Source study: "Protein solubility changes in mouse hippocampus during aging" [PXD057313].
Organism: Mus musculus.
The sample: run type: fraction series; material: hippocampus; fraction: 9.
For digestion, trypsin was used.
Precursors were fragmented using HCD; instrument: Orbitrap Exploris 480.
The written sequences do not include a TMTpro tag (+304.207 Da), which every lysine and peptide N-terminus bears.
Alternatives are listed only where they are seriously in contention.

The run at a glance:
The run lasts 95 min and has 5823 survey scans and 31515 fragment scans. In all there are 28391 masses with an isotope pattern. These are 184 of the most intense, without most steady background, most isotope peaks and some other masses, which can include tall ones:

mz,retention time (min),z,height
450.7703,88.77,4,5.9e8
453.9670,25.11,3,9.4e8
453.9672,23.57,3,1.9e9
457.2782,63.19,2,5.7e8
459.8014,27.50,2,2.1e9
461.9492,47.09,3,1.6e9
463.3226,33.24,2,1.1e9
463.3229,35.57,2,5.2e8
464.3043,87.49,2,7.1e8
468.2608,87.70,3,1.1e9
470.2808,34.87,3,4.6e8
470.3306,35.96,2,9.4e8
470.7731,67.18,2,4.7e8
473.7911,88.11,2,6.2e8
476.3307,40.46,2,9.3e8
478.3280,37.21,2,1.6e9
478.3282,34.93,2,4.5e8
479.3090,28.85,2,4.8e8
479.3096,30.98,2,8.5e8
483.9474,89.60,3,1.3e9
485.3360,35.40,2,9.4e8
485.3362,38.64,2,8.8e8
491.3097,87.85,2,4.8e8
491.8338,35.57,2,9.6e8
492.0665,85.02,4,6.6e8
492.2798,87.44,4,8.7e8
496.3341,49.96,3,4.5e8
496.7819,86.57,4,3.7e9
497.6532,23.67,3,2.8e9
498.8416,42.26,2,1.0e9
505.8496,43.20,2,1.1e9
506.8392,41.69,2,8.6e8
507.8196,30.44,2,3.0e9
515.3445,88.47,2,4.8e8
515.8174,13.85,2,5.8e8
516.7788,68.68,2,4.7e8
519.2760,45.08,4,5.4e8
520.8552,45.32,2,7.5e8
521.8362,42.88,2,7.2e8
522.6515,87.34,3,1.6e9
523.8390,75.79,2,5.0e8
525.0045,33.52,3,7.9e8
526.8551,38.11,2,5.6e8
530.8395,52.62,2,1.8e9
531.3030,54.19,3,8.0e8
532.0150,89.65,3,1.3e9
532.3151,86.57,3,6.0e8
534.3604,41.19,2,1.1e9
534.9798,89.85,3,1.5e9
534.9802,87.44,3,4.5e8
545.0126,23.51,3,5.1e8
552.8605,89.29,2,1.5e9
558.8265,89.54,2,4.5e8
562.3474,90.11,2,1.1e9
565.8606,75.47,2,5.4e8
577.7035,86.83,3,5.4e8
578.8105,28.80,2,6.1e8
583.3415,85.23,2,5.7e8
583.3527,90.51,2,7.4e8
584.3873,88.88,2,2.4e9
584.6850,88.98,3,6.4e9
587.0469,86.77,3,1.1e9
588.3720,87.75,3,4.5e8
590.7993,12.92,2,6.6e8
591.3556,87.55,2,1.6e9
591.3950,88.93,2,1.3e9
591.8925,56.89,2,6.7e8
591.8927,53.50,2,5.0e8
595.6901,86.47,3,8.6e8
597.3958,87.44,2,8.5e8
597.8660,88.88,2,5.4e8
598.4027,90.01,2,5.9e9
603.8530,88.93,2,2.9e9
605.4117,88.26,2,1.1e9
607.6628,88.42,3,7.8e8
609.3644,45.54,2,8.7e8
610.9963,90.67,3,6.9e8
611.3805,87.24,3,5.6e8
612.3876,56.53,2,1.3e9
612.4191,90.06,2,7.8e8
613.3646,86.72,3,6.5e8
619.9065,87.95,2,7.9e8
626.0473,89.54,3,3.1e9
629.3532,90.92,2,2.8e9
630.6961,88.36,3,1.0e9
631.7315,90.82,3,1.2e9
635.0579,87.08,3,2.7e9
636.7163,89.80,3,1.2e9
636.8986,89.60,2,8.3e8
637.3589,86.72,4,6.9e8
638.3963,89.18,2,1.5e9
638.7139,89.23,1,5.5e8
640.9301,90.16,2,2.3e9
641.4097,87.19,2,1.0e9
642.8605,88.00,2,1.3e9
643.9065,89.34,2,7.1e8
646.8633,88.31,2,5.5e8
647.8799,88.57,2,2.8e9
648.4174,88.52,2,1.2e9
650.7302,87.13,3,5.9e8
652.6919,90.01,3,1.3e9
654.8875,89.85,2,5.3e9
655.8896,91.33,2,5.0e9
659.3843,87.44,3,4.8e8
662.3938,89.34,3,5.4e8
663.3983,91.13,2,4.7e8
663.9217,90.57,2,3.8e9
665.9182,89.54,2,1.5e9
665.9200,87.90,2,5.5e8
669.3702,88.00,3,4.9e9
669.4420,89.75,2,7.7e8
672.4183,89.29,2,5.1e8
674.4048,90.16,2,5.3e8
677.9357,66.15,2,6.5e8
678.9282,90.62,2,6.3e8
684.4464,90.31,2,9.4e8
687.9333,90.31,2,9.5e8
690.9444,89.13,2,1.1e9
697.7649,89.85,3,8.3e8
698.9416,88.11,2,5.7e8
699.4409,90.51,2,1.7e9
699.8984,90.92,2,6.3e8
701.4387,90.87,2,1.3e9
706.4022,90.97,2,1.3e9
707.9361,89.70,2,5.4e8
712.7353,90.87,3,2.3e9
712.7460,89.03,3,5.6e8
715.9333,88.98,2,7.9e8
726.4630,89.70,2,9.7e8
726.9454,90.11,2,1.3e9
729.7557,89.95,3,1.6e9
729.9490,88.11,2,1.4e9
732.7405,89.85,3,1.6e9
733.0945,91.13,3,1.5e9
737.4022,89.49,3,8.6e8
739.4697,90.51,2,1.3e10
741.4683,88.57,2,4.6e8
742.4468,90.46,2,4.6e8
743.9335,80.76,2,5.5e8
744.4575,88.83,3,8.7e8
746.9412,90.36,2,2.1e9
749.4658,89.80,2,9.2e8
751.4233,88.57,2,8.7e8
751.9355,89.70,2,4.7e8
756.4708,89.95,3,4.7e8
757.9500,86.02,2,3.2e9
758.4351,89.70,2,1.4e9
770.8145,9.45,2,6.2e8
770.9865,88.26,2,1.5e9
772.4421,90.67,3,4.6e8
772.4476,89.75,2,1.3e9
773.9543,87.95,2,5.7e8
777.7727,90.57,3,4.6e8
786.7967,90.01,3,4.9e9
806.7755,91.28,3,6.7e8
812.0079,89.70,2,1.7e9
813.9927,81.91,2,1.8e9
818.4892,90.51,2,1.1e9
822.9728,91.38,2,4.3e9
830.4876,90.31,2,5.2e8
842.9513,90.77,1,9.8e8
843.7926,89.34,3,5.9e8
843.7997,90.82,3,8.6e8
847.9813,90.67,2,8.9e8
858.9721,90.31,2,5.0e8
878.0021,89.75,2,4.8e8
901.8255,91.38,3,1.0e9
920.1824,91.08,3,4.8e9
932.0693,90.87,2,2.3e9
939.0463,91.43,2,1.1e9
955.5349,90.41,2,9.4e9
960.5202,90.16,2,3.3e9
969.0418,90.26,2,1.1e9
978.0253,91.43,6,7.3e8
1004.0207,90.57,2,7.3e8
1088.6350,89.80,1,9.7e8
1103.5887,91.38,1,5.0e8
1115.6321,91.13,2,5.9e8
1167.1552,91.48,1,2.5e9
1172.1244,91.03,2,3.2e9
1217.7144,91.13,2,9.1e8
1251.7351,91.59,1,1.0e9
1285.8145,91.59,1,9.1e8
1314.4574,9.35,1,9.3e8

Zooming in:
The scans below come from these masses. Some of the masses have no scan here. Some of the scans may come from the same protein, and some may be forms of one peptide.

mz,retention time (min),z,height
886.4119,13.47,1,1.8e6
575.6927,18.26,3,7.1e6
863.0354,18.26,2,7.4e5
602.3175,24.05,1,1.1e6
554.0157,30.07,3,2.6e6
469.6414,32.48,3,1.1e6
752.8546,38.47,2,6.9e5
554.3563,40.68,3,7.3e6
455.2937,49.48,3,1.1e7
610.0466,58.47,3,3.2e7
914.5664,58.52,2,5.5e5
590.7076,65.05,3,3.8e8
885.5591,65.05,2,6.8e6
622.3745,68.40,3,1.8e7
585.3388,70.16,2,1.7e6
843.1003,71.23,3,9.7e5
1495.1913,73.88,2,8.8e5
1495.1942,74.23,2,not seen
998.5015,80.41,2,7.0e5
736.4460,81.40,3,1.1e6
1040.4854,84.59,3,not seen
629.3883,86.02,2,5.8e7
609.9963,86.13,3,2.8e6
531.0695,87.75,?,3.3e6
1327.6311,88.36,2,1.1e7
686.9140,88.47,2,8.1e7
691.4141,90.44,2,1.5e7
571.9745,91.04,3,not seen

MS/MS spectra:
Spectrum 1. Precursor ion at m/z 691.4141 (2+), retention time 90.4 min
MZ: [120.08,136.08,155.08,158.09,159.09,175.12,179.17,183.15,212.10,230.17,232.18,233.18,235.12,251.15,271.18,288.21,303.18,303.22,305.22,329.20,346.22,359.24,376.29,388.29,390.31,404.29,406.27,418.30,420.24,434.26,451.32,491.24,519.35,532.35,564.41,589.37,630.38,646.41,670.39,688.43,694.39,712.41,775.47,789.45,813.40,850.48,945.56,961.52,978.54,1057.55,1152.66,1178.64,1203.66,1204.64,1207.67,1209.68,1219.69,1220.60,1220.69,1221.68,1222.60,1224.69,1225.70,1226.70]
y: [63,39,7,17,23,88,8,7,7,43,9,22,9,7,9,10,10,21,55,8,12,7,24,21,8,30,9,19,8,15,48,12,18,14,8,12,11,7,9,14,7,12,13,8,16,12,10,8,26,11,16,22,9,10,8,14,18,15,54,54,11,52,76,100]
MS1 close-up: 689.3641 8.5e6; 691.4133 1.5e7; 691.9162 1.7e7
Interpreted peaks: 175.12 (y1+); 288.21 (y2+); 359.24 (y3+); 694.39 (y6+); 850.48 (y8+); 978.54 (y9+); 404.29 (b1+); 532.35 (b2+); 589.37 (b3+); 688.43 (b4+); 775.47 (b5+); 158.09 (y1-NH3+); 271.18 (y2-NH3+); 961.52 (y9-NH3+); 376.29 (a1+); 120.08 (imm F); 305.22 (cleaved tag)
Possible identities: {"VQGVSFTALR": "99%"}
Protein: Kelch repeat and BTB domain-containing protein 11 (Kbtbd11, Q8BNW9)

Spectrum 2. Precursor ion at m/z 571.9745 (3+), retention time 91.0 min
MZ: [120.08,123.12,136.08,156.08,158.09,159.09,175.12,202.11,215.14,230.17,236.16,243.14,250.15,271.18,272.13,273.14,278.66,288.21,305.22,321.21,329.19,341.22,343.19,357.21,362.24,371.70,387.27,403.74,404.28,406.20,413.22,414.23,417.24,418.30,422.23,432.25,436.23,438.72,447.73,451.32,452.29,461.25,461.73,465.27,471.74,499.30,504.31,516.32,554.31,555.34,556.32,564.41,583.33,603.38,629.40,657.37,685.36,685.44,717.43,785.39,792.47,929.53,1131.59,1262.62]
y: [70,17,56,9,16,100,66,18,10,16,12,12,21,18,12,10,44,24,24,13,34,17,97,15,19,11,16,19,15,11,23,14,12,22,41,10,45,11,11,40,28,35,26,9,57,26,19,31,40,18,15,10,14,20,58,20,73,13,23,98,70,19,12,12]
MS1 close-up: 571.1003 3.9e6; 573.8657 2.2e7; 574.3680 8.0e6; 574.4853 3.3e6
Interpreted peaks: 175.12 (y1+); 288.21 (y2+); 387.27 (y3+); 516.32 (y4+); 629.40 (y5+); 792.47 (y6+); 929.53 (y7+); 465.27 (y7++); 1131.59 (y9+); 1262.62 (y10+); 452.29 (b1+); 583.33 (b2+); 785.39 (b4+); 461.73 (b5++); 158.09 (y1-NH3+); 271.18 (y2-NH3+); 406.20 (int. YLE); 120.08 (imm F); 136.08 (imm Y); 305.22 (cleaved tag)
Possible identities: {"FMSDHYLEVLR": "99%"}
Protein: Kelch repeat and BTB domain-containing protein 11 (Kbtbd11, Q8BNW9)

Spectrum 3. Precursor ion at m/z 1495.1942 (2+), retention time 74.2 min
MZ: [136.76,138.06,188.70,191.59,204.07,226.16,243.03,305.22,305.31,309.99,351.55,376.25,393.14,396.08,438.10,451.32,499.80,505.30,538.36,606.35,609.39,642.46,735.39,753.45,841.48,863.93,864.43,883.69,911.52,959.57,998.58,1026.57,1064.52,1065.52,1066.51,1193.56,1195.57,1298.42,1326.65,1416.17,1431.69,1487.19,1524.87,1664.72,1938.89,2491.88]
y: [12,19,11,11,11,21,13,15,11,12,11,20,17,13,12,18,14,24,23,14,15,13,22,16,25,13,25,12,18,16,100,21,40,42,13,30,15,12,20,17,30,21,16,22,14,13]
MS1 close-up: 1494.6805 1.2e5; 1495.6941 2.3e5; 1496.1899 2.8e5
Interpreted peaks: 451.32 (y1+); 538.36 (y2+); 609.39 (y3+); 753.45 (y5+); 911.52 (y7+); 1326.65 (y11+); 376.25 (b1+); 505.30 (b2+); 606.35 (b3+); 735.39 (b4+); 864.43 (b5+); 1064.52 (b7+); 1193.56 (b8+); 305.22 (cleaved tag); 1065.52 (b7+ isotope)
Possible identities: {"AETEEAEEPEEDGEDNASGSASK": "99%"}
Protein: Microtubule-associated protein 1B (Map1b, P14873)

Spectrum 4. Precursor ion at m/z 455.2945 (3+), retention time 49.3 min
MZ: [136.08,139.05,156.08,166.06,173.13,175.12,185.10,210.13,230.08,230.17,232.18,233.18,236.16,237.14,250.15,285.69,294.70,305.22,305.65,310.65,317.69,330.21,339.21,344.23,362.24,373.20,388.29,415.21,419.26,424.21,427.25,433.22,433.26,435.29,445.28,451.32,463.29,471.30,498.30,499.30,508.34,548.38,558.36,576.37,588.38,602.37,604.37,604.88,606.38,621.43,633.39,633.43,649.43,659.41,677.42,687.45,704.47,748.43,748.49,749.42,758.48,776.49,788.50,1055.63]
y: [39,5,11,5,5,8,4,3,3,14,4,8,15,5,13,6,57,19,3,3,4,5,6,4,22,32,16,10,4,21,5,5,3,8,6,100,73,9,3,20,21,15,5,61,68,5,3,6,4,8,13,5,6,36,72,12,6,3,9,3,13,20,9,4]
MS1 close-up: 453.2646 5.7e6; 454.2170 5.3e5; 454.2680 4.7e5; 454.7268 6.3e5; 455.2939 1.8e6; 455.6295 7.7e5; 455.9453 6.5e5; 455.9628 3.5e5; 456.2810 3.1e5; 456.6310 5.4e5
Interpreted peaks: 451.32 (y1+); 588.38 (y2+); 294.70 (y2++); 687.45 (y3+); 344.23 (y3++); 788.50 (y4+); 362.24 (b1+); 463.29 (b2+); 576.37 (b3+); 677.42 (b4+); 776.49 (b5+); 445.28 (b2-H2O+); 558.36 (b3-H2O+); 659.41 (b4-H2O+); 758.48 (b5-H2O+); 435.29 (a2+); 548.38 (a3+); 649.43 (a4+); 748.49 (a5+); 237.14 (int. VH); 305.22 (cleaved tag)
Possible identities: {"GTITVHK": "99%"}
Protein: Kinesin-like protein KIF3A (Kif3a, P28741)

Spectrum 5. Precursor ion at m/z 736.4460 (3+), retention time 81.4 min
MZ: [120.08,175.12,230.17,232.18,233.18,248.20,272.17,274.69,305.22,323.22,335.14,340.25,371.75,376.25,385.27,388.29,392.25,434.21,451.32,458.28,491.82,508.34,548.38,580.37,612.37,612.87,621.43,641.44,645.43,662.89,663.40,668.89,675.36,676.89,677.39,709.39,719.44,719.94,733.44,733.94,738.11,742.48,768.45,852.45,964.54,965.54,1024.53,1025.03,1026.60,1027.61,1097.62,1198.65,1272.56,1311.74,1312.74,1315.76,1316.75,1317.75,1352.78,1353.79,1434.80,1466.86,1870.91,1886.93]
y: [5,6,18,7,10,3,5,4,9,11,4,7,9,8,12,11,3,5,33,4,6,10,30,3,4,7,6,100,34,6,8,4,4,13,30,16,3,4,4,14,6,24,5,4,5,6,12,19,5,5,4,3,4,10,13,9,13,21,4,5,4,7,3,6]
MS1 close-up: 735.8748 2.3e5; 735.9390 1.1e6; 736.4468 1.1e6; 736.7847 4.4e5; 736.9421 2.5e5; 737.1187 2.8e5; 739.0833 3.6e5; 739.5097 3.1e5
Interpreted peaks: 451.32 (y1+); 548.38 (y2+); 274.69 (y2++); 645.43 (y3+); 323.22 (y3++); 742.48 (y4+); 371.75 (y4++); 491.82 (b4++); 612.37 (b7++); 1352.78 (b8+); 676.89 (b8++); 733.44 (b9++); 305.22 (cleaved tag); 1353.79 (b8+ isotope)
Possible identities: {"KGTSPGSELPPPK": "90%"}
Protein: Protein PRRC2A (Prrc2a, Q7TSC1)

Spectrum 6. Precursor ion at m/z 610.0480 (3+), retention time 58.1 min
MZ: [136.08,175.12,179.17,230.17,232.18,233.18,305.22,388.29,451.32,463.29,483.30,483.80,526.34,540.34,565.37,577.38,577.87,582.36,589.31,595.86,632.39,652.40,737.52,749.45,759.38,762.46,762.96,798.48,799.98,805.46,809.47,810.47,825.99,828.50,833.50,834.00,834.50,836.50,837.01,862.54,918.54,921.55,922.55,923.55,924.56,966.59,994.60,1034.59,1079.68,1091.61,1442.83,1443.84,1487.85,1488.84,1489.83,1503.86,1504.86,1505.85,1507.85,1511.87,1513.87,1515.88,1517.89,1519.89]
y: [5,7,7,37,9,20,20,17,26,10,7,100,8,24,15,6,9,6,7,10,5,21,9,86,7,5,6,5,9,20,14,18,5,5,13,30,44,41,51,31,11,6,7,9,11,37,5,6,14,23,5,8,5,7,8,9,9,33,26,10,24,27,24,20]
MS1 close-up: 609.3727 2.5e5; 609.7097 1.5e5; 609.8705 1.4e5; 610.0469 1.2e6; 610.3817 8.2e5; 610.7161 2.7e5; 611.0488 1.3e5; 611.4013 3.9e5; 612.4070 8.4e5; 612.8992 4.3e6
Interpreted peaks: 451.32 (y1+); 565.37 (y2+); 652.40 (y3+); 749.45 (y4+); 862.54 (y5+); 1034.59 (y7+); 1091.61 (y8+); 737.52 (b1+); 966.59 (b4+); 483.80 (b4++); 1079.68 (b5+); 540.34 (b5++); 632.39 (b7++); 305.22 (cleaved tag)
Possible identities: {"KGGDLPSNK": "99%"}
Protein: Neurofascin (Nfasc, Q810U3)

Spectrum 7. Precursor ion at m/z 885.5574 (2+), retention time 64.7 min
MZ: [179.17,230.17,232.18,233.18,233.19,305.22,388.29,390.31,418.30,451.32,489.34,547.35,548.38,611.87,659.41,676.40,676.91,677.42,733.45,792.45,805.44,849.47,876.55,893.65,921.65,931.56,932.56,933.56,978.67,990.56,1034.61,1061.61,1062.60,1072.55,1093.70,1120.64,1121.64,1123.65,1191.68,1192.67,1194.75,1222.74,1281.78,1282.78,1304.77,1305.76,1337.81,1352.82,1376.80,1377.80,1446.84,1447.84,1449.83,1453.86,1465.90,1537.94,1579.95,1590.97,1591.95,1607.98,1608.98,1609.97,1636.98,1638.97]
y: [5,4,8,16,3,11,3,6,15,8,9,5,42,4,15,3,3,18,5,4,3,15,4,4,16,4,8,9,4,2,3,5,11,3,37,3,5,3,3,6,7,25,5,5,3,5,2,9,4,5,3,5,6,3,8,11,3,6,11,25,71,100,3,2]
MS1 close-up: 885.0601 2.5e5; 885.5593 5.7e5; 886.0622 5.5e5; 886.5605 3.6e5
Interpreted peaks: 451.32 (y1+); 548.38 (y2+); 677.42 (y3+); 792.45 (y4+); 849.47 (y5+); 1281.78 (y6+); 1352.82 (y7+); 676.91 (y7++); 418.30 (b1+); 489.34 (b2+); 921.65 (b3+); 978.67 (b4+); 1093.70 (b5+); 547.35 (b5++); 1222.74 (b6+); 611.87 (b6++); 659.41 (y3-H2O+); 390.31 (a1+); 893.65 (a3+); 876.55 (precursor-H2O++); 676.40 (int. AKGD); 305.22 (cleaved tag); 1282.78 (y6+ isotope)
Possible identities: {"LAKGDEPK": "99%"}
Protein: Histone H1.0 (H1-0, P10922)

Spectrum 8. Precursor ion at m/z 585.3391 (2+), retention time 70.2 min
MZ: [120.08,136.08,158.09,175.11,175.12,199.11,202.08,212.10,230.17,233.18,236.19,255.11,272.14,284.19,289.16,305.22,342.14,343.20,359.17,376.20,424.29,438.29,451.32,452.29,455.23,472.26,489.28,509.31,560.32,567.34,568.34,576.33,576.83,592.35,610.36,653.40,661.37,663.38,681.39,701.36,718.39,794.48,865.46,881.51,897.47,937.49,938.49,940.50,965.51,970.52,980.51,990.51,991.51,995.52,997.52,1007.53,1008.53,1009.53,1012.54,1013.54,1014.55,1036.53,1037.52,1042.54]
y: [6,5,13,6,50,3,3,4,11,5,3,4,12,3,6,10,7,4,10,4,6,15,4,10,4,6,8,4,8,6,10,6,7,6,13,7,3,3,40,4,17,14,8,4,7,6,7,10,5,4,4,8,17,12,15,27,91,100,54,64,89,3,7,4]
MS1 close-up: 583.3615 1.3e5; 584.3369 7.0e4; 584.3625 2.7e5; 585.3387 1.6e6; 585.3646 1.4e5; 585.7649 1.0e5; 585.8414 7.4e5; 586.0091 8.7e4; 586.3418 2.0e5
Interpreted peaks: 175.12 (y1+); 289.16 (y2+); 376.20 (y3+); 489.28 (y4+); 560.32 (y5+); 661.37 (y6+); 718.39 (y7+); 452.29 (b1+); 509.31 (b2+); 610.36 (b3+); 681.39 (b4+); 794.48 (b5+); 881.51 (b6+); 158.09 (y1-NH3+); 272.14 (y2-NH3+); 359.17 (y3-NH3+); 472.26 (y4-NH3+); 701.36 (y7-NH3+); 592.35 (b3-H2O+); 663.38 (b4-H2O+); 424.29 (a1+); 653.40 (a4+); 576.33 (precursor-H2O++); 343.20 (int. GTAL); 120.08 (imm F); 305.22 (cleaved tag); 576.83 (precursor-H2O++ isotope)
Possible identities: {"FGTALSNR": "99%"}
Protein: Neurofascin (Nfasc, Q810U3)

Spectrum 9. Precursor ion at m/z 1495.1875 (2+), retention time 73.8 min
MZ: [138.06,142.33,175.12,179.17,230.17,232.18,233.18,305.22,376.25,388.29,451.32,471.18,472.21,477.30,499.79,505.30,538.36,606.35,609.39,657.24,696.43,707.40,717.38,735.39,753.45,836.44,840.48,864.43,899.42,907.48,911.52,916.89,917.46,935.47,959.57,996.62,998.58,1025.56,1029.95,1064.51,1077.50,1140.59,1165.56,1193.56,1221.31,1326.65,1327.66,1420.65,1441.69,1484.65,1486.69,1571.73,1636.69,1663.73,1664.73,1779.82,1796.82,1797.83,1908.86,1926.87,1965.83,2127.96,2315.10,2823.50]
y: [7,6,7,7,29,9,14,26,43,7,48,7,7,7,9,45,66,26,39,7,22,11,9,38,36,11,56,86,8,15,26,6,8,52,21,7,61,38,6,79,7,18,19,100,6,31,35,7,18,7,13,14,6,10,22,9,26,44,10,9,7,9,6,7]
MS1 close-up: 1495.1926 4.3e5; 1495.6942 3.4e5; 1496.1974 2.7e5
Same precursor as scan 3 and at about the same time. The peaks in common include that scan's b7+, b8+, y1+, y2+, y3+, y5+, y7+ and y11+.
Interpreted peaks: 451.32 (y1+); 538.36 (y2+); 609.39 (y3+); 696.43 (y4+); 753.45 (y5+); 840.48 (y6+); 911.52 (y7+); 1025.56 (y8+); 1140.59 (y9+); 1326.65 (y11+); 1441.69 (y12+); 1796.82 (y15+); 376.25 (b1+); 505.30 (b2+); 606.35 (b3+); 735.39 (b4+); 864.43 (b5+); 935.47 (b6+); 1064.51 (b7+); 1193.56 (b8+); 1663.73 (b12+); 1908.86 (y16-NH3+); 717.38 (b4-H2O+); 917.46 (b6-H2O+); 477.30 (a2+); 707.40 (a4+); 836.44 (a5+); 907.48 (a6+); 1165.56 (a8+); 1486.69 (precursor-NH3++); 471.18 (int. PEED); 657.24 (int. PEEDGE); 305.22 (cleaved tag); 1327.66 (y11+ isotope); 1797.83 (y15+ isotope)
Possible identities: {"AETEEAEEPEEDGEDNASGSASK": "99%"}
Protein: Microtubule-associated protein 1B (Map1b, P14873)

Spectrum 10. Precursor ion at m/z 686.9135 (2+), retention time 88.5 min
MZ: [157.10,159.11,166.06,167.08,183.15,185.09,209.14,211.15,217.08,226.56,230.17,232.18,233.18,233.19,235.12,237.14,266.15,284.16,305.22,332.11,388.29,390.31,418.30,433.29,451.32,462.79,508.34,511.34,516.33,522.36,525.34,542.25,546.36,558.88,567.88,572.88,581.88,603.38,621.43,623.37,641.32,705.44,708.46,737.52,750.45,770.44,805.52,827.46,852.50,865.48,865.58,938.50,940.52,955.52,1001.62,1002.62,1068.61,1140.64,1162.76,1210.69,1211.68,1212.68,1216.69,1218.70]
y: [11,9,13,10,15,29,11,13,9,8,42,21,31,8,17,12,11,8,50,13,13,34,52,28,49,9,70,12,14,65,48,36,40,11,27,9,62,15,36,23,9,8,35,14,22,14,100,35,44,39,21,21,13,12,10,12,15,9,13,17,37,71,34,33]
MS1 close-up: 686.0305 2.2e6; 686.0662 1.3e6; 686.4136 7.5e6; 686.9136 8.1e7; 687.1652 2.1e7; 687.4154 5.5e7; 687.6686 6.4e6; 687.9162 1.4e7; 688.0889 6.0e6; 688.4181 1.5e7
Interpreted peaks: 451.32 (y1+); 508.34 (y2+); 623.37 (y3+); 770.44 (y4+); 827.46 (y5+); 955.52 (y6+); 418.30 (b1+); 546.36 (b2+); 603.38 (b3+); 750.45 (b4+); 865.48 (b5+); 938.50 (y6-NH3+); 390.31 (a1+); 305.22 (cleaved tag)
Possible identities: {"LQGFDGK": "99%"}
Protein: Triple functional domain protein (Trio, Q0KL02)

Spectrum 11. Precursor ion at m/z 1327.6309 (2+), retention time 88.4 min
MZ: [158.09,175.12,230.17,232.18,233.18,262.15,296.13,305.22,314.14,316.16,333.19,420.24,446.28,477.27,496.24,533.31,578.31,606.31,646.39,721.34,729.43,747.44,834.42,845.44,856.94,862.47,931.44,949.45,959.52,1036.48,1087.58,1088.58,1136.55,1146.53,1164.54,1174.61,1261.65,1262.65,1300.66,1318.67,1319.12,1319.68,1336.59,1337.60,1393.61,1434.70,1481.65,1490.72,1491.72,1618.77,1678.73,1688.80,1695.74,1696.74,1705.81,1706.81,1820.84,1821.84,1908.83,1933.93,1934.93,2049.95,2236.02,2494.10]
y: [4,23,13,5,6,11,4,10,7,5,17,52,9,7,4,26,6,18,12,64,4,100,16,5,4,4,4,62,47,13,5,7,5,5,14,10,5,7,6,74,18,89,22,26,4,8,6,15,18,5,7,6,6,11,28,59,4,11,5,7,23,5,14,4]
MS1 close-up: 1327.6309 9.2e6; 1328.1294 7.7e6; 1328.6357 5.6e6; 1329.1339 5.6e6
Interpreted peaks: 175.12 (y1+); 262.15 (y2+); 333.19 (y3+); 446.28 (y4+); 533.31 (y5+); 646.39 (y6+); 747.44 (y7+); 862.47 (y8+); 959.52 (y9+); 1087.58 (y10+); 1174.61 (y11+); 1261.65 (y12+); 1318.67 (y13+); 1490.72 (y15+); 1618.77 (y16+); 1705.81 (y17+); 1820.84 (y18+); 1933.93 (y19+); 420.24 (b1+); 477.27 (b2+); 606.31 (b3+); 721.34 (b4+); 834.42 (b5+); 949.45 (b6+); 1036.48 (b7+); 1164.54 (b8+); 1336.59 (b10+); 1393.61 (b11+); 1695.74 (b14+); 158.09 (y1-NH3+); 316.16 (y3-NH3+); 729.43 (y7-H2O+); 845.44 (y8-NH3+); 1300.66 (y13-H2O+); 931.44 (b6-H2O+); 1146.53 (b8-H2O+); 578.31 (a3+); 1136.55 (a8+); 1319.12 (precursor-NH3++); 296.13 (int. PDT-H2O); 314.14 (int. PDT); 305.22 (cleaved tag); 1088.58 (y10+ isotope); 1262.65 (y12+ isotope); 1319.68 (y13+ isotope); 1337.60 (b10+ isotope); 1491.72 (y15+ isotope); 1696.74 (b14+ isotope)
Possible identities: {"DGEDLDSQGDGSSQPDTISIASR": "99%"}
Protein: Triple functional domain protein (Trio, Q0KL02)

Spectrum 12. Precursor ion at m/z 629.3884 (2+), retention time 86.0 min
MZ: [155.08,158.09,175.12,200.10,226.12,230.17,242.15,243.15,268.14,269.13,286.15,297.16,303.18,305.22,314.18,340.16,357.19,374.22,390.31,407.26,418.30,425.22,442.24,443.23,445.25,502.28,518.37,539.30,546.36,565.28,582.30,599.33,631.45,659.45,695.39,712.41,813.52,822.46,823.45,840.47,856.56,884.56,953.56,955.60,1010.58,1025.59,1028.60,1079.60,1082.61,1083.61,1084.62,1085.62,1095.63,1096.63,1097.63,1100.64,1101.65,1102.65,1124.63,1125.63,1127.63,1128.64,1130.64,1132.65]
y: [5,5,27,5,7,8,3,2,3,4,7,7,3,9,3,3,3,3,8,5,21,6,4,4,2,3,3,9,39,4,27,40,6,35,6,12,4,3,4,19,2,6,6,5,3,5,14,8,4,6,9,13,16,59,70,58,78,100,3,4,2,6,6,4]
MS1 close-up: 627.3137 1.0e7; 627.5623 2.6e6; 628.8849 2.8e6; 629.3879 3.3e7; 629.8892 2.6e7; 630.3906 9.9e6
Interpreted peaks: 175.12 (y1+); 303.18 (y2+); 374.22 (y3+); 445.25 (y4+); 502.28 (y5+); 599.33 (y6+); 712.41 (y7+); 840.47 (y8+); 418.30 (b1+); 546.36 (b2+); 659.45 (b3+); 813.52 (b5+); 884.56 (b6+); 955.60 (b7+); 158.09 (y1-NH3+); 286.15 (y2-NH3+); 357.19 (y3-NH3+); 582.30 (y6-NH3+); 695.39 (y7-NH3+); 823.45 (y8-NH3+); 390.31 (a1+); 518.37 (a2+); 631.45 (a3+); 856.56 (a6+); 200.10 (int. GAA); 226.12 (int. PGA); 297.16 (int. PGAA); 425.22 (int. PGAAQ); 305.22 (cleaved tag)
Possible identities: {"LQLPGAAQR": "99%"}
Protein: Kelch repeat and BTB domain-containing protein 11 (Kbtbd11, Q8BNW9)

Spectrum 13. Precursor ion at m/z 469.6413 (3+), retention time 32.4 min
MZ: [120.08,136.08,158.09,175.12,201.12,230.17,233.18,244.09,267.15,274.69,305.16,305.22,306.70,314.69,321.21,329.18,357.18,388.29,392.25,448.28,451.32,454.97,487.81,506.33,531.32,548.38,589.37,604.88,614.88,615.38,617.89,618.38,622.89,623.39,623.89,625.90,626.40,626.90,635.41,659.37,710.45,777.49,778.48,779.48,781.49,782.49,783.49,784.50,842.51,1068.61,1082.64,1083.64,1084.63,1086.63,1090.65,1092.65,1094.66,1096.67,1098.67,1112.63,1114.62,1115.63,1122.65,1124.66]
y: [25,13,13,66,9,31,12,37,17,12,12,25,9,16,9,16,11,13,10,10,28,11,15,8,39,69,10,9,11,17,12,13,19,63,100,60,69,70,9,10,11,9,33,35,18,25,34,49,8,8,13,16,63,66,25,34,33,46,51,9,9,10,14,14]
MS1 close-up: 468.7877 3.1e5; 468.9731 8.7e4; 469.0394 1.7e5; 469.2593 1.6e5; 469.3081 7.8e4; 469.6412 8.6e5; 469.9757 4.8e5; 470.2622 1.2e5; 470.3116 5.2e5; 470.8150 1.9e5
Interpreted peaks: 451.32 (y1+); 548.38 (y2+); 274.69 (y2++); 392.25 (b1+); 531.32 (b2-NH3+); 314.69 (b3-NH3++); 842.51 (b5-NH3+); 305.22 (cleaved tag)
Possible identities: {"SRPLTPK": "75%"}
Protein: Serine/threonine-protein kinase VRK3 (Vrk3, Q8K3G5), if the peptide is right

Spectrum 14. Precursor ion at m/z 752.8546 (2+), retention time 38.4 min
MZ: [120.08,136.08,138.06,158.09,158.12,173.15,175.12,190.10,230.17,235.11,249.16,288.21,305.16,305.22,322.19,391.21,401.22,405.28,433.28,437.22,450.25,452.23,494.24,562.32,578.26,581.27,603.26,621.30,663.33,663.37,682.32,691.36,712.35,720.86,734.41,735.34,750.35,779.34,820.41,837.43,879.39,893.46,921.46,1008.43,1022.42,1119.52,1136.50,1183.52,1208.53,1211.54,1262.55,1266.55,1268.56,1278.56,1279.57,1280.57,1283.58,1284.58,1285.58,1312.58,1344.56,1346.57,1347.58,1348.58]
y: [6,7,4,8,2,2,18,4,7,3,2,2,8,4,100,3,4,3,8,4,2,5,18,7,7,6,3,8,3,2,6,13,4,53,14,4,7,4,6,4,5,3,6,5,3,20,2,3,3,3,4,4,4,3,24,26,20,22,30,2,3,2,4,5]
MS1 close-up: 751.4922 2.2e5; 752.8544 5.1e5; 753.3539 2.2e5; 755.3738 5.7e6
Interpreted peaks: 175.12 (y1+); 322.19 (y2+); 437.22 (y3+); 433.28 (b1+); 562.32 (b2+); 691.36 (b3+); 820.41 (b4+); 921.46 (b5+); 1183.52 (b7+); 158.09 (y1-NH3+); 305.16 (y2-NH3+); 621.30 (y5-CH4SO+); 750.35 (y6-CH4SO+); 879.39 (y7-CH4SO+); 1008.43 (y8-CH4SO+); 1119.52 (b7-CH4SO+); 1312.58 (b8-H2O+); 405.28 (a1+); 663.37 (a3+); 893.46 (a5+); 720.86 (precursor-CH4SO++); 120.08 (imm F); 305.22 (cleaved tag)
Possible identities: {"QEEETM[Oxidation]DFR": "99%"}
Protein: RAC-alpha serine/threonine-protein kinase (Akt1, P31750)

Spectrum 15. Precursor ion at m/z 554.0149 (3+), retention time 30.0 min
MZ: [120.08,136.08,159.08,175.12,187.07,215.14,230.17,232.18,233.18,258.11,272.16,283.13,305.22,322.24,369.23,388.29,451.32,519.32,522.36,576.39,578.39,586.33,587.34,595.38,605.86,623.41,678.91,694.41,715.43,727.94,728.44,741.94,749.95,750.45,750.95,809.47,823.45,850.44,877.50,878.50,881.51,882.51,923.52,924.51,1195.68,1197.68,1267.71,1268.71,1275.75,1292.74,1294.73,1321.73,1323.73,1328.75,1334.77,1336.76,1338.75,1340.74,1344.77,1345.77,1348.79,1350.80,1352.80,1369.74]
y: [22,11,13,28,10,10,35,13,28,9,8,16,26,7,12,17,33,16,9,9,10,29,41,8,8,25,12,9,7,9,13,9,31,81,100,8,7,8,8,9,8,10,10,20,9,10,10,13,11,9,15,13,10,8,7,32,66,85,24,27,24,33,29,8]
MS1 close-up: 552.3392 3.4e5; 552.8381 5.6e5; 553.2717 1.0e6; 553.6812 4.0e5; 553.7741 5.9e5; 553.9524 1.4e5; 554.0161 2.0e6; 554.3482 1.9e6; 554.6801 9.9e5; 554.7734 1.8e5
Interpreted peaks: 451.32 (y1+); 522.36 (y2+); 623.41 (y3+); 809.47 (y5+); 923.52 (y6+); 519.32 (b4++); 305.22 (cleaved tag)
Possible identities: {"KNADTAK": "90%"}
Protein: Huntingtin-interacting protein 1-related protein (Hip1r, Q9JKY5)

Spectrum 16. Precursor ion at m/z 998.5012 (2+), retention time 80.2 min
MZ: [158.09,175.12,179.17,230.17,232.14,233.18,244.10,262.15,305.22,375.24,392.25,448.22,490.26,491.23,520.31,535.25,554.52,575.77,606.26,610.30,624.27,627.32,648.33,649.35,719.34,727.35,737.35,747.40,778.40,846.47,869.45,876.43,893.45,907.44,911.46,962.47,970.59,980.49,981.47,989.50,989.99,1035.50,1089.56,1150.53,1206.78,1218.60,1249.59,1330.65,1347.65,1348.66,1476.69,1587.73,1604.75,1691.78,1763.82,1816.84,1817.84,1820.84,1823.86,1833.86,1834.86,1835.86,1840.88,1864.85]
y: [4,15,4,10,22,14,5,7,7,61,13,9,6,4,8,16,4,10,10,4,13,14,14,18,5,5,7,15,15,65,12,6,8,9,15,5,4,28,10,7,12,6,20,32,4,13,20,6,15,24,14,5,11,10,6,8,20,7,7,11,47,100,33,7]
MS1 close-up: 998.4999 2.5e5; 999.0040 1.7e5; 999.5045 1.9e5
Interpreted peaks: 175.12 (y1+); 232.14 (y2+); 448.22 (y4+); 535.25 (y5+); 648.33 (y6+); 747.40 (y7+); 846.47 (y8+); 1089.56 (y10+); 1218.60 (y11+); 1347.65 (y12+); 1476.69 (y13+); 1604.75 (y14+); 392.25 (b1+); 520.31 (b2+); 649.35 (b3+); 778.40 (b4+); 907.44 (b5+); 1035.50 (b6+); 1150.53 (b7+); 1249.59 (b8+); 1348.66 (b9+); 158.09 (y1-NH3+); 1587.73 (y14-NH3+); 1330.65 (b9-H2O+); 989.50 (precursor-H2O++); 989.99 (precursor-NH3++); 244.10 (int. QD); 305.22 (cleaved tag)
Possible identities: {"SQEEEQDVVLSSEGR": "99%"}
Protein: G patch domain-containing protein 8 (Gpatch8, A2A6A1)

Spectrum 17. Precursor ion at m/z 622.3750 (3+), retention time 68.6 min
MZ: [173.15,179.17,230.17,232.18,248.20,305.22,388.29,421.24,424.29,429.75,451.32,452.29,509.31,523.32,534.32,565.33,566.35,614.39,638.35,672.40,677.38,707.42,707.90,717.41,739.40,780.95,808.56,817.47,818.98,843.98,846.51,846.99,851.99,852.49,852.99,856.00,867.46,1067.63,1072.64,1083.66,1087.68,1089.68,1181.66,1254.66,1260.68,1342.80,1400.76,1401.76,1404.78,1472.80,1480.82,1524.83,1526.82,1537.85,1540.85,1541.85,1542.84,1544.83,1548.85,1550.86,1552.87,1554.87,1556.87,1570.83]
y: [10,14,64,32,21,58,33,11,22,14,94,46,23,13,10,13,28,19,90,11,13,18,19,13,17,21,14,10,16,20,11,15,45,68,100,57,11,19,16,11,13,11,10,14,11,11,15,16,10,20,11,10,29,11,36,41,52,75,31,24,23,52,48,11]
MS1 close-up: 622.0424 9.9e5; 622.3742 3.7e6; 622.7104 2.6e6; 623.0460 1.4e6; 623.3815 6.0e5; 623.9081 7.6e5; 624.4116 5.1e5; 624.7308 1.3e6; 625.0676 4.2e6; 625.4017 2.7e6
Interpreted peaks: 451.32 (y1+); 566.35 (y2+); 614.39 (y5++); 1342.80 (y6+); 707.42 (y7++); 452.29 (b1+); 523.32 (b2+); 638.35 (b3+); 739.40 (b4+); 867.46 (b5+); 707.90 (b7++); 424.29 (a1+); 305.22 (cleaved tag)
Possible identities: {"FADTQKDK": "99%"}
Protein: CUGBP Elav-like family member 1 (Celf1, P28659) (or a close relative)

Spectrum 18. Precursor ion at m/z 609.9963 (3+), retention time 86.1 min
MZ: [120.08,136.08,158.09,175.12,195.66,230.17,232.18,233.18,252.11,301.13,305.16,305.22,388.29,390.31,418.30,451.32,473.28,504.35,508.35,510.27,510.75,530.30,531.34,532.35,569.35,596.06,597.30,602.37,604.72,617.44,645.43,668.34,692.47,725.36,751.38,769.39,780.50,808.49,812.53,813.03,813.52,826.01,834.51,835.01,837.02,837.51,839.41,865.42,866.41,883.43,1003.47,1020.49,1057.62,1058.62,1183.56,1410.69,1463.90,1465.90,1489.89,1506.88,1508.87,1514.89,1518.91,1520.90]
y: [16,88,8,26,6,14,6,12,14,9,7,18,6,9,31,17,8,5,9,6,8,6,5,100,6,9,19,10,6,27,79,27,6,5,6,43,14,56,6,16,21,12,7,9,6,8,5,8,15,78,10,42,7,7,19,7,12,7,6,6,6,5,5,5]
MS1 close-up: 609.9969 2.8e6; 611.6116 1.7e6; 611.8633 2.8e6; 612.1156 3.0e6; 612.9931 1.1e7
Interpreted peaks: 175.12 (y1+); 510.27 (y4+); 597.30 (y5+); 668.34 (y6+); 769.39 (y7+); 883.43 (y8+); 1020.49 (y9+); 510.75 (y9++); 1183.56 (y10+); 1410.69 (y12+); 418.30 (b1+); 532.35 (b2+); 645.43 (b3+); 808.49 (b4+); 473.28 (b5++); 530.30 (b6++); 158.09 (y1-NH3+); 305.16 (y2-NH3+); 751.38 (y7-H2O+); 865.42 (y8-H2O+); 866.41 (y8-NH3+); 1003.47 (y9-NH3+); 390.31 (a1+); 504.35 (a2+); 617.44 (a3+); 780.50 (a4+); 252.11 (int. HN); 301.13 (int. YH); 120.08 (imm F); 136.08 (imm Y); 305.22 (cleaved tag)
Possible identities: {"INIYHNTASSTFR": "99%"}
Protein: Ena/VASP-like protein (Evl, P70429)

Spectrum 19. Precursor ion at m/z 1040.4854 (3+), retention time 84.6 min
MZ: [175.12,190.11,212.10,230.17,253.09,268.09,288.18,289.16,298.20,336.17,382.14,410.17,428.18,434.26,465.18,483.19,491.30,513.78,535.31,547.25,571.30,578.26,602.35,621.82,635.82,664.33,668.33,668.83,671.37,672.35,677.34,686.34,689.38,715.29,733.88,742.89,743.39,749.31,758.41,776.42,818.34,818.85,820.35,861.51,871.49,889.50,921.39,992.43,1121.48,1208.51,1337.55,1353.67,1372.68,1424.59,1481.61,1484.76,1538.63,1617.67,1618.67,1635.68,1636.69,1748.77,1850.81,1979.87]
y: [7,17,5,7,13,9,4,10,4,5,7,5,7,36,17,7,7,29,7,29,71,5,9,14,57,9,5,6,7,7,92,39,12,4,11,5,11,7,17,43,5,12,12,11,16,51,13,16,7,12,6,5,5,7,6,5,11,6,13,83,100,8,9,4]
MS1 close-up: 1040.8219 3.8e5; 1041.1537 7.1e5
Interpreted peaks: 175.12 (y1+); 289.16 (y2+); 547.25 (y4+); 749.31 (y6+); 820.35 (y7+); 921.39 (y8+); 992.43 (y9+); 1121.48 (y10+); 1208.51 (y11+); 1337.55 (y12+); 1424.59 (y13+); 1481.61 (y14+); 1538.63 (y15+); 1635.68 (y16+); 818.34 (y16++); 1748.77 (y17+); 434.26 (b1+); 602.35 (b3+); 689.38 (b4+); 776.42 (b5+); 889.50 (b6+); 513.78 (b7++); 571.30 (b8++); 635.82 (b9++); 686.34 (b10++); 1484.76 (b11+); 742.89 (b11++); 1617.67 (y16-H2O+); 671.37 (b4-H2O+); 758.41 (b5-H2O+); 871.49 (b6-H2O+); 1353.67 (b10-H2O+); 677.34 (b10-H2O++); 733.88 (b11-H2O++); 861.51 (a6+); 212.10 (int. PGG); 253.09 (int. HD); 382.14 (int. HDE); 428.18 (int. PGGSE); 483.19 (int. HDET); 1636.69 (y16+ isotope)
Possible identities: {"EPASSIHDETLPGGSESEATASDEENR": "99%"}
Protein: Microtubule-associated protein 1B (Map1b, P14873)

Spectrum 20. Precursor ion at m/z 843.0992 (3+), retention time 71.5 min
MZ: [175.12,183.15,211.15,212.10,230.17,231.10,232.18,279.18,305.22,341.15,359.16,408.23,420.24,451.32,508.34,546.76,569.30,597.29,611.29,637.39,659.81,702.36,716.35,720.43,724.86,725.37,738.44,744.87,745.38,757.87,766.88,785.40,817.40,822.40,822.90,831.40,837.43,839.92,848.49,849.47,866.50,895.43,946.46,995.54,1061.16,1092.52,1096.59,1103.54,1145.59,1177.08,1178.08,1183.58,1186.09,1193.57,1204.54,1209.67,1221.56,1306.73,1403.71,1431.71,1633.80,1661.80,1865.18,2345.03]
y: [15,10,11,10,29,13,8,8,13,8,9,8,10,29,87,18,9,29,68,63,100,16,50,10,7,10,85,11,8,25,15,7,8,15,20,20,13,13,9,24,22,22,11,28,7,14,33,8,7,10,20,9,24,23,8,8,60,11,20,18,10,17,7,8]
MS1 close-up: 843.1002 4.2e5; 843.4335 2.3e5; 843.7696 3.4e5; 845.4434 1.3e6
Interpreted peaks: 451.32 (y1+); 508.34 (y2+); 637.39 (y3+); 738.44 (y4+); 866.50 (y5+); 995.54 (y6+); 1096.59 (y7+); 1209.67 (y8+); 1306.73 (y9+); 420.24 (b1+); 1092.52 (b6+); 546.76 (b6++); 1221.56 (b7+); 611.29 (b7++); 659.81 (b8++); 1431.71 (b9+); 716.35 (b9++); 766.88 (b10++); 1661.80 (b11+); 831.40 (b11++); 895.43 (b12++); 720.43 (y4-H2O+); 848.49 (y5-H2O+); 849.47 (y5-NH3+); 817.40 (b4-NH3+); 946.46 (b5-NH3+); 1204.54 (b7-NH3+); 757.87 (b10-H2O++); 822.40 (b11-H2O++); 1193.57 (a7+); 1403.71 (a9+); 1633.80 (a11+); 837.43 (precursor-NH3+++); 183.15 (int. PL-CO); 211.15 (int. PL); 231.10 (int. TE); 341.15 (int. TEQ-H2O); 359.16 (int. TEQ); 569.30 (int. PLTEQ); 305.22 (cleaved tag); 822.90 (b11-H2O++ isotope)
Possible identities: {"DREEEEEPLTEQTEGK": "99%"}
Protein: WD repeat-containing protein 81 (Wdr81, Q5ND34)

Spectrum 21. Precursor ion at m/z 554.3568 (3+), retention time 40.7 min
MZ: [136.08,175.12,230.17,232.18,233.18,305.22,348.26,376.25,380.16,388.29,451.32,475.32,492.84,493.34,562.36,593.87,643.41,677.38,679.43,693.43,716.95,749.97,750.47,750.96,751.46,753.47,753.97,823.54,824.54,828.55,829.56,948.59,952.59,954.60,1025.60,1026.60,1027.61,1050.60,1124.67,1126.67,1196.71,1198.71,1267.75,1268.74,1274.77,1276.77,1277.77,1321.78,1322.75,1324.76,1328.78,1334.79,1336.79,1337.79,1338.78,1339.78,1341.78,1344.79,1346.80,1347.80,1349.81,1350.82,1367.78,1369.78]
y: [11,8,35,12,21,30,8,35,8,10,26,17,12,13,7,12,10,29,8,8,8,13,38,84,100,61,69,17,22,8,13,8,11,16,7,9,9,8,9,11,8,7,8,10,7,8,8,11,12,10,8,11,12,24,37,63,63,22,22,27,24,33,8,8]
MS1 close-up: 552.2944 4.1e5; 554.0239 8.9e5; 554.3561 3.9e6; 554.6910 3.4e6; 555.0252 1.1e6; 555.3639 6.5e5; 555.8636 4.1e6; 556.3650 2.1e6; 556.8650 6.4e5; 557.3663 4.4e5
Interpreted peaks: 451.32 (y1+); 492.84 (y3++); 593.87 (y5++); 643.41 (y6++); 376.25 (b1+); 475.32 (b2+); 562.36 (b3+); 677.38 (b4+); 348.26 (a1+); 305.22 (cleaved tag); 493.34 (y3++ isotope)
Possible identities: {"AVSDTKK": "90%"}
Protein: Syntaxin-1B (Stx1b, P61264) (or a close relative)

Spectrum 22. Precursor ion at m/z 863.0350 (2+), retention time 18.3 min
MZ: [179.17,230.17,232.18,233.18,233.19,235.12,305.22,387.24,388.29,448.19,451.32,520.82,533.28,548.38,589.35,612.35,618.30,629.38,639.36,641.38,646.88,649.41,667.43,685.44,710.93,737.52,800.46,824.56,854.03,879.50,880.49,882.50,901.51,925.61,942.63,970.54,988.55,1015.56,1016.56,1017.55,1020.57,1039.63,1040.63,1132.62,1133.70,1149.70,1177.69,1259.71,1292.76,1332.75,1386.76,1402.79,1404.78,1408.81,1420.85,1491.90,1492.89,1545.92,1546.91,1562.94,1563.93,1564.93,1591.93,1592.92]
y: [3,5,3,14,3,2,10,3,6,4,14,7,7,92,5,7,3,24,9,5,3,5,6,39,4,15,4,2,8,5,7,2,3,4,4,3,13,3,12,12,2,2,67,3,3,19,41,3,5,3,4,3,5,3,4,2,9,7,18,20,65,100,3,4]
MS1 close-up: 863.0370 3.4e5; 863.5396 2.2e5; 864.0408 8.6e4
Interpreted peaks: 451.32 (y1+); 548.38 (y2+); 685.44 (y3+); 800.46 (y4+); 901.51 (y5+); 988.55 (y6+); 737.52 (b1+); 824.56 (b2+); 925.61 (b3+); 1040.63 (b4+); 520.82 (b4++); 1177.69 (b5+); 589.35 (b5++); 667.43 (y3-H2O+); 970.54 (y6-H2O+); 1149.70 (a5+); 854.03 (precursor-H2O++); 235.12 (int. HP); 305.22 (cleaved tag)
Possible identities: {"KSTDHPK": "99%"}
Protein: Histone H1.0 (H1-0, P10922)

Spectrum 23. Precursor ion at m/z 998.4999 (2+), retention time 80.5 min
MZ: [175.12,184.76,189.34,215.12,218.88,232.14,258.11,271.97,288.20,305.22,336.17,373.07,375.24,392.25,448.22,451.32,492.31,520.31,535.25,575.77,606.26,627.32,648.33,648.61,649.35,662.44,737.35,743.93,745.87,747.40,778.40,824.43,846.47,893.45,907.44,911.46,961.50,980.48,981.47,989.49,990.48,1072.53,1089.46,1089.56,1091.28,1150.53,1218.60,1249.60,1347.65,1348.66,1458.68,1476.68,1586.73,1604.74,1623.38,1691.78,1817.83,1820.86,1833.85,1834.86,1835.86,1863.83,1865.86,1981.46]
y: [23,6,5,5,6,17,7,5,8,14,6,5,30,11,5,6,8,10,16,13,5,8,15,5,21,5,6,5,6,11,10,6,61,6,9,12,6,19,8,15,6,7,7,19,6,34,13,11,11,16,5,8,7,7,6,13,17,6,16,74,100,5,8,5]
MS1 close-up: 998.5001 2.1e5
Same precursor as scan 16 and at about the same time. The peaks in common include that scan's y6+, y7+, y8+, y10+, y11+, y12+, y13+ and y14+.
Interpreted peaks: 175.12 (y1+); 232.14 (y2+); 448.22 (y4+); 535.25 (y5+); 648.33 (y6+); 747.40 (y7+); 846.47 (y8+); 961.50 (y9+); 1089.56 (y10+); 1218.60 (y11+); 1347.65 (y12+); 1476.68 (y13+); 1604.74 (y14+); 392.25 (b1+); 520.31 (b2+); 649.35 (b3+); 778.40 (b4+); 907.44 (b5+); 1150.53 (b7+); 1249.60 (b8+); 1348.66 (b9+); 215.12 (y2-NH3+); 1072.53 (y10-NH3+); 1458.68 (y13-H2O+); 1586.73 (y14-H2O+); 492.31 (a2+); 989.49 (precursor-H2O++); 258.11 (int. QE); 305.22 (cleaved tag)
Possible identities: {"SQEEEQDVVLSSEGR": "99%"}
Protein: G patch domain-containing protein 8 (Gpatch8, A2A6A1)

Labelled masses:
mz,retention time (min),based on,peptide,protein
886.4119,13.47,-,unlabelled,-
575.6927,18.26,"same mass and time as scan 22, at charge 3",KSTDHPK,H1-0
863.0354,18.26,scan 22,KSTDHPK,H1-0
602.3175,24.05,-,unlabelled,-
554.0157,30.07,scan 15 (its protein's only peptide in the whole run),KNADTAK,Hip1r (rests on one peptide)
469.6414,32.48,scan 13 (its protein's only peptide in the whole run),SRPLTPK (uncertain),"Vrk3, if the peptide is right (rests on one peptide)"
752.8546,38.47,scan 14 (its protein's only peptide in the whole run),QEEETM[Oxidation]DFR,Akt1 (rests on one peptide)
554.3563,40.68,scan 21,AVSDTKK,Stx1b (or a close relative)
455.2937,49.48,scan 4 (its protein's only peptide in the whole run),GTITVHK,Kif3a (rests on one peptide)
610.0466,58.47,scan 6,KGGDLPSNK,Nfasc
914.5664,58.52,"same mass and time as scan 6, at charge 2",KGGDLPSNK,Nfasc
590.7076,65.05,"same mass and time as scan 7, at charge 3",LAKGDEPK,H1-0
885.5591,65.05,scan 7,LAKGDEPK,H1-0
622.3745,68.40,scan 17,FADTQKDK,Celf1 (or a close relative)
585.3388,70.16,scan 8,FGTALSNR,Nfasc
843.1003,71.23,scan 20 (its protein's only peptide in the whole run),DREEEEEPLTEQTEGK,Wdr81 (rests on one peptide)
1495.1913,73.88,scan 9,AETEEAEEPEEDGEDNASGSASK,Map1b
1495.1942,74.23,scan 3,AETEEAEEPEEDGEDNASGSASK,Map1b
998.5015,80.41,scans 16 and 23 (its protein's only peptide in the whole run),SQEEEQDVVLSSEGR,Gpatch8 (rests on one peptide)
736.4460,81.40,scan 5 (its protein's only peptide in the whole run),KGTSPGSELPPPK,Prrc2a (rests on one peptide)
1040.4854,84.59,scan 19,EPASSIHDETLPGGSESEATASDEENR,Map1b
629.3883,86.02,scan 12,LQLPGAAQR,Kbtbd11
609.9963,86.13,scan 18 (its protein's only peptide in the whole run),INIYHNTASSTFR,Evl (rests on one peptide)
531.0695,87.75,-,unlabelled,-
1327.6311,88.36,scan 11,DGEDLDSQGDGSSQPDTISIASR,Trio
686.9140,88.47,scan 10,LQGFDGK,Trio
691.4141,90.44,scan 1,VQGVSFTALR,Kbtbd11
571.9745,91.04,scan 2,FMSDHYLEVLR,Kbtbd11

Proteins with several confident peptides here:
- Scans 1, 2 and 12: 3 peptides of Kelch repeat and BTB domain-containing protein 11 (Kbtbd11, Q8BNW9). These scans cover residues 182-191, 220-228 and 264-274 of its 633 residues.
- Scans 3, 9 and 19: 2 peptides of Microtubule-associated protein 1B (Map1b, P14873). These scans cover residues 943-965 and 1077-1103 of its 2464 residues.
- Scans 6 and 8: 2 peptides of Neurofascin (Nfasc, Q810U3). These scans cover residues 124-131 and 283-291 of its 1240 residues.
- Scans 7 and 22: 2 peptides of Histone H1.0 (H1-0, P10922). These scans cover residues 21-27 and 95-102 of its 194 residues.
- Scans 10 and 11: 2 peptides of Triple functional domain protein (Trio, Q0KL02). These scans cover residues 1621-1643 and 2151-2157 of its 3102 residues.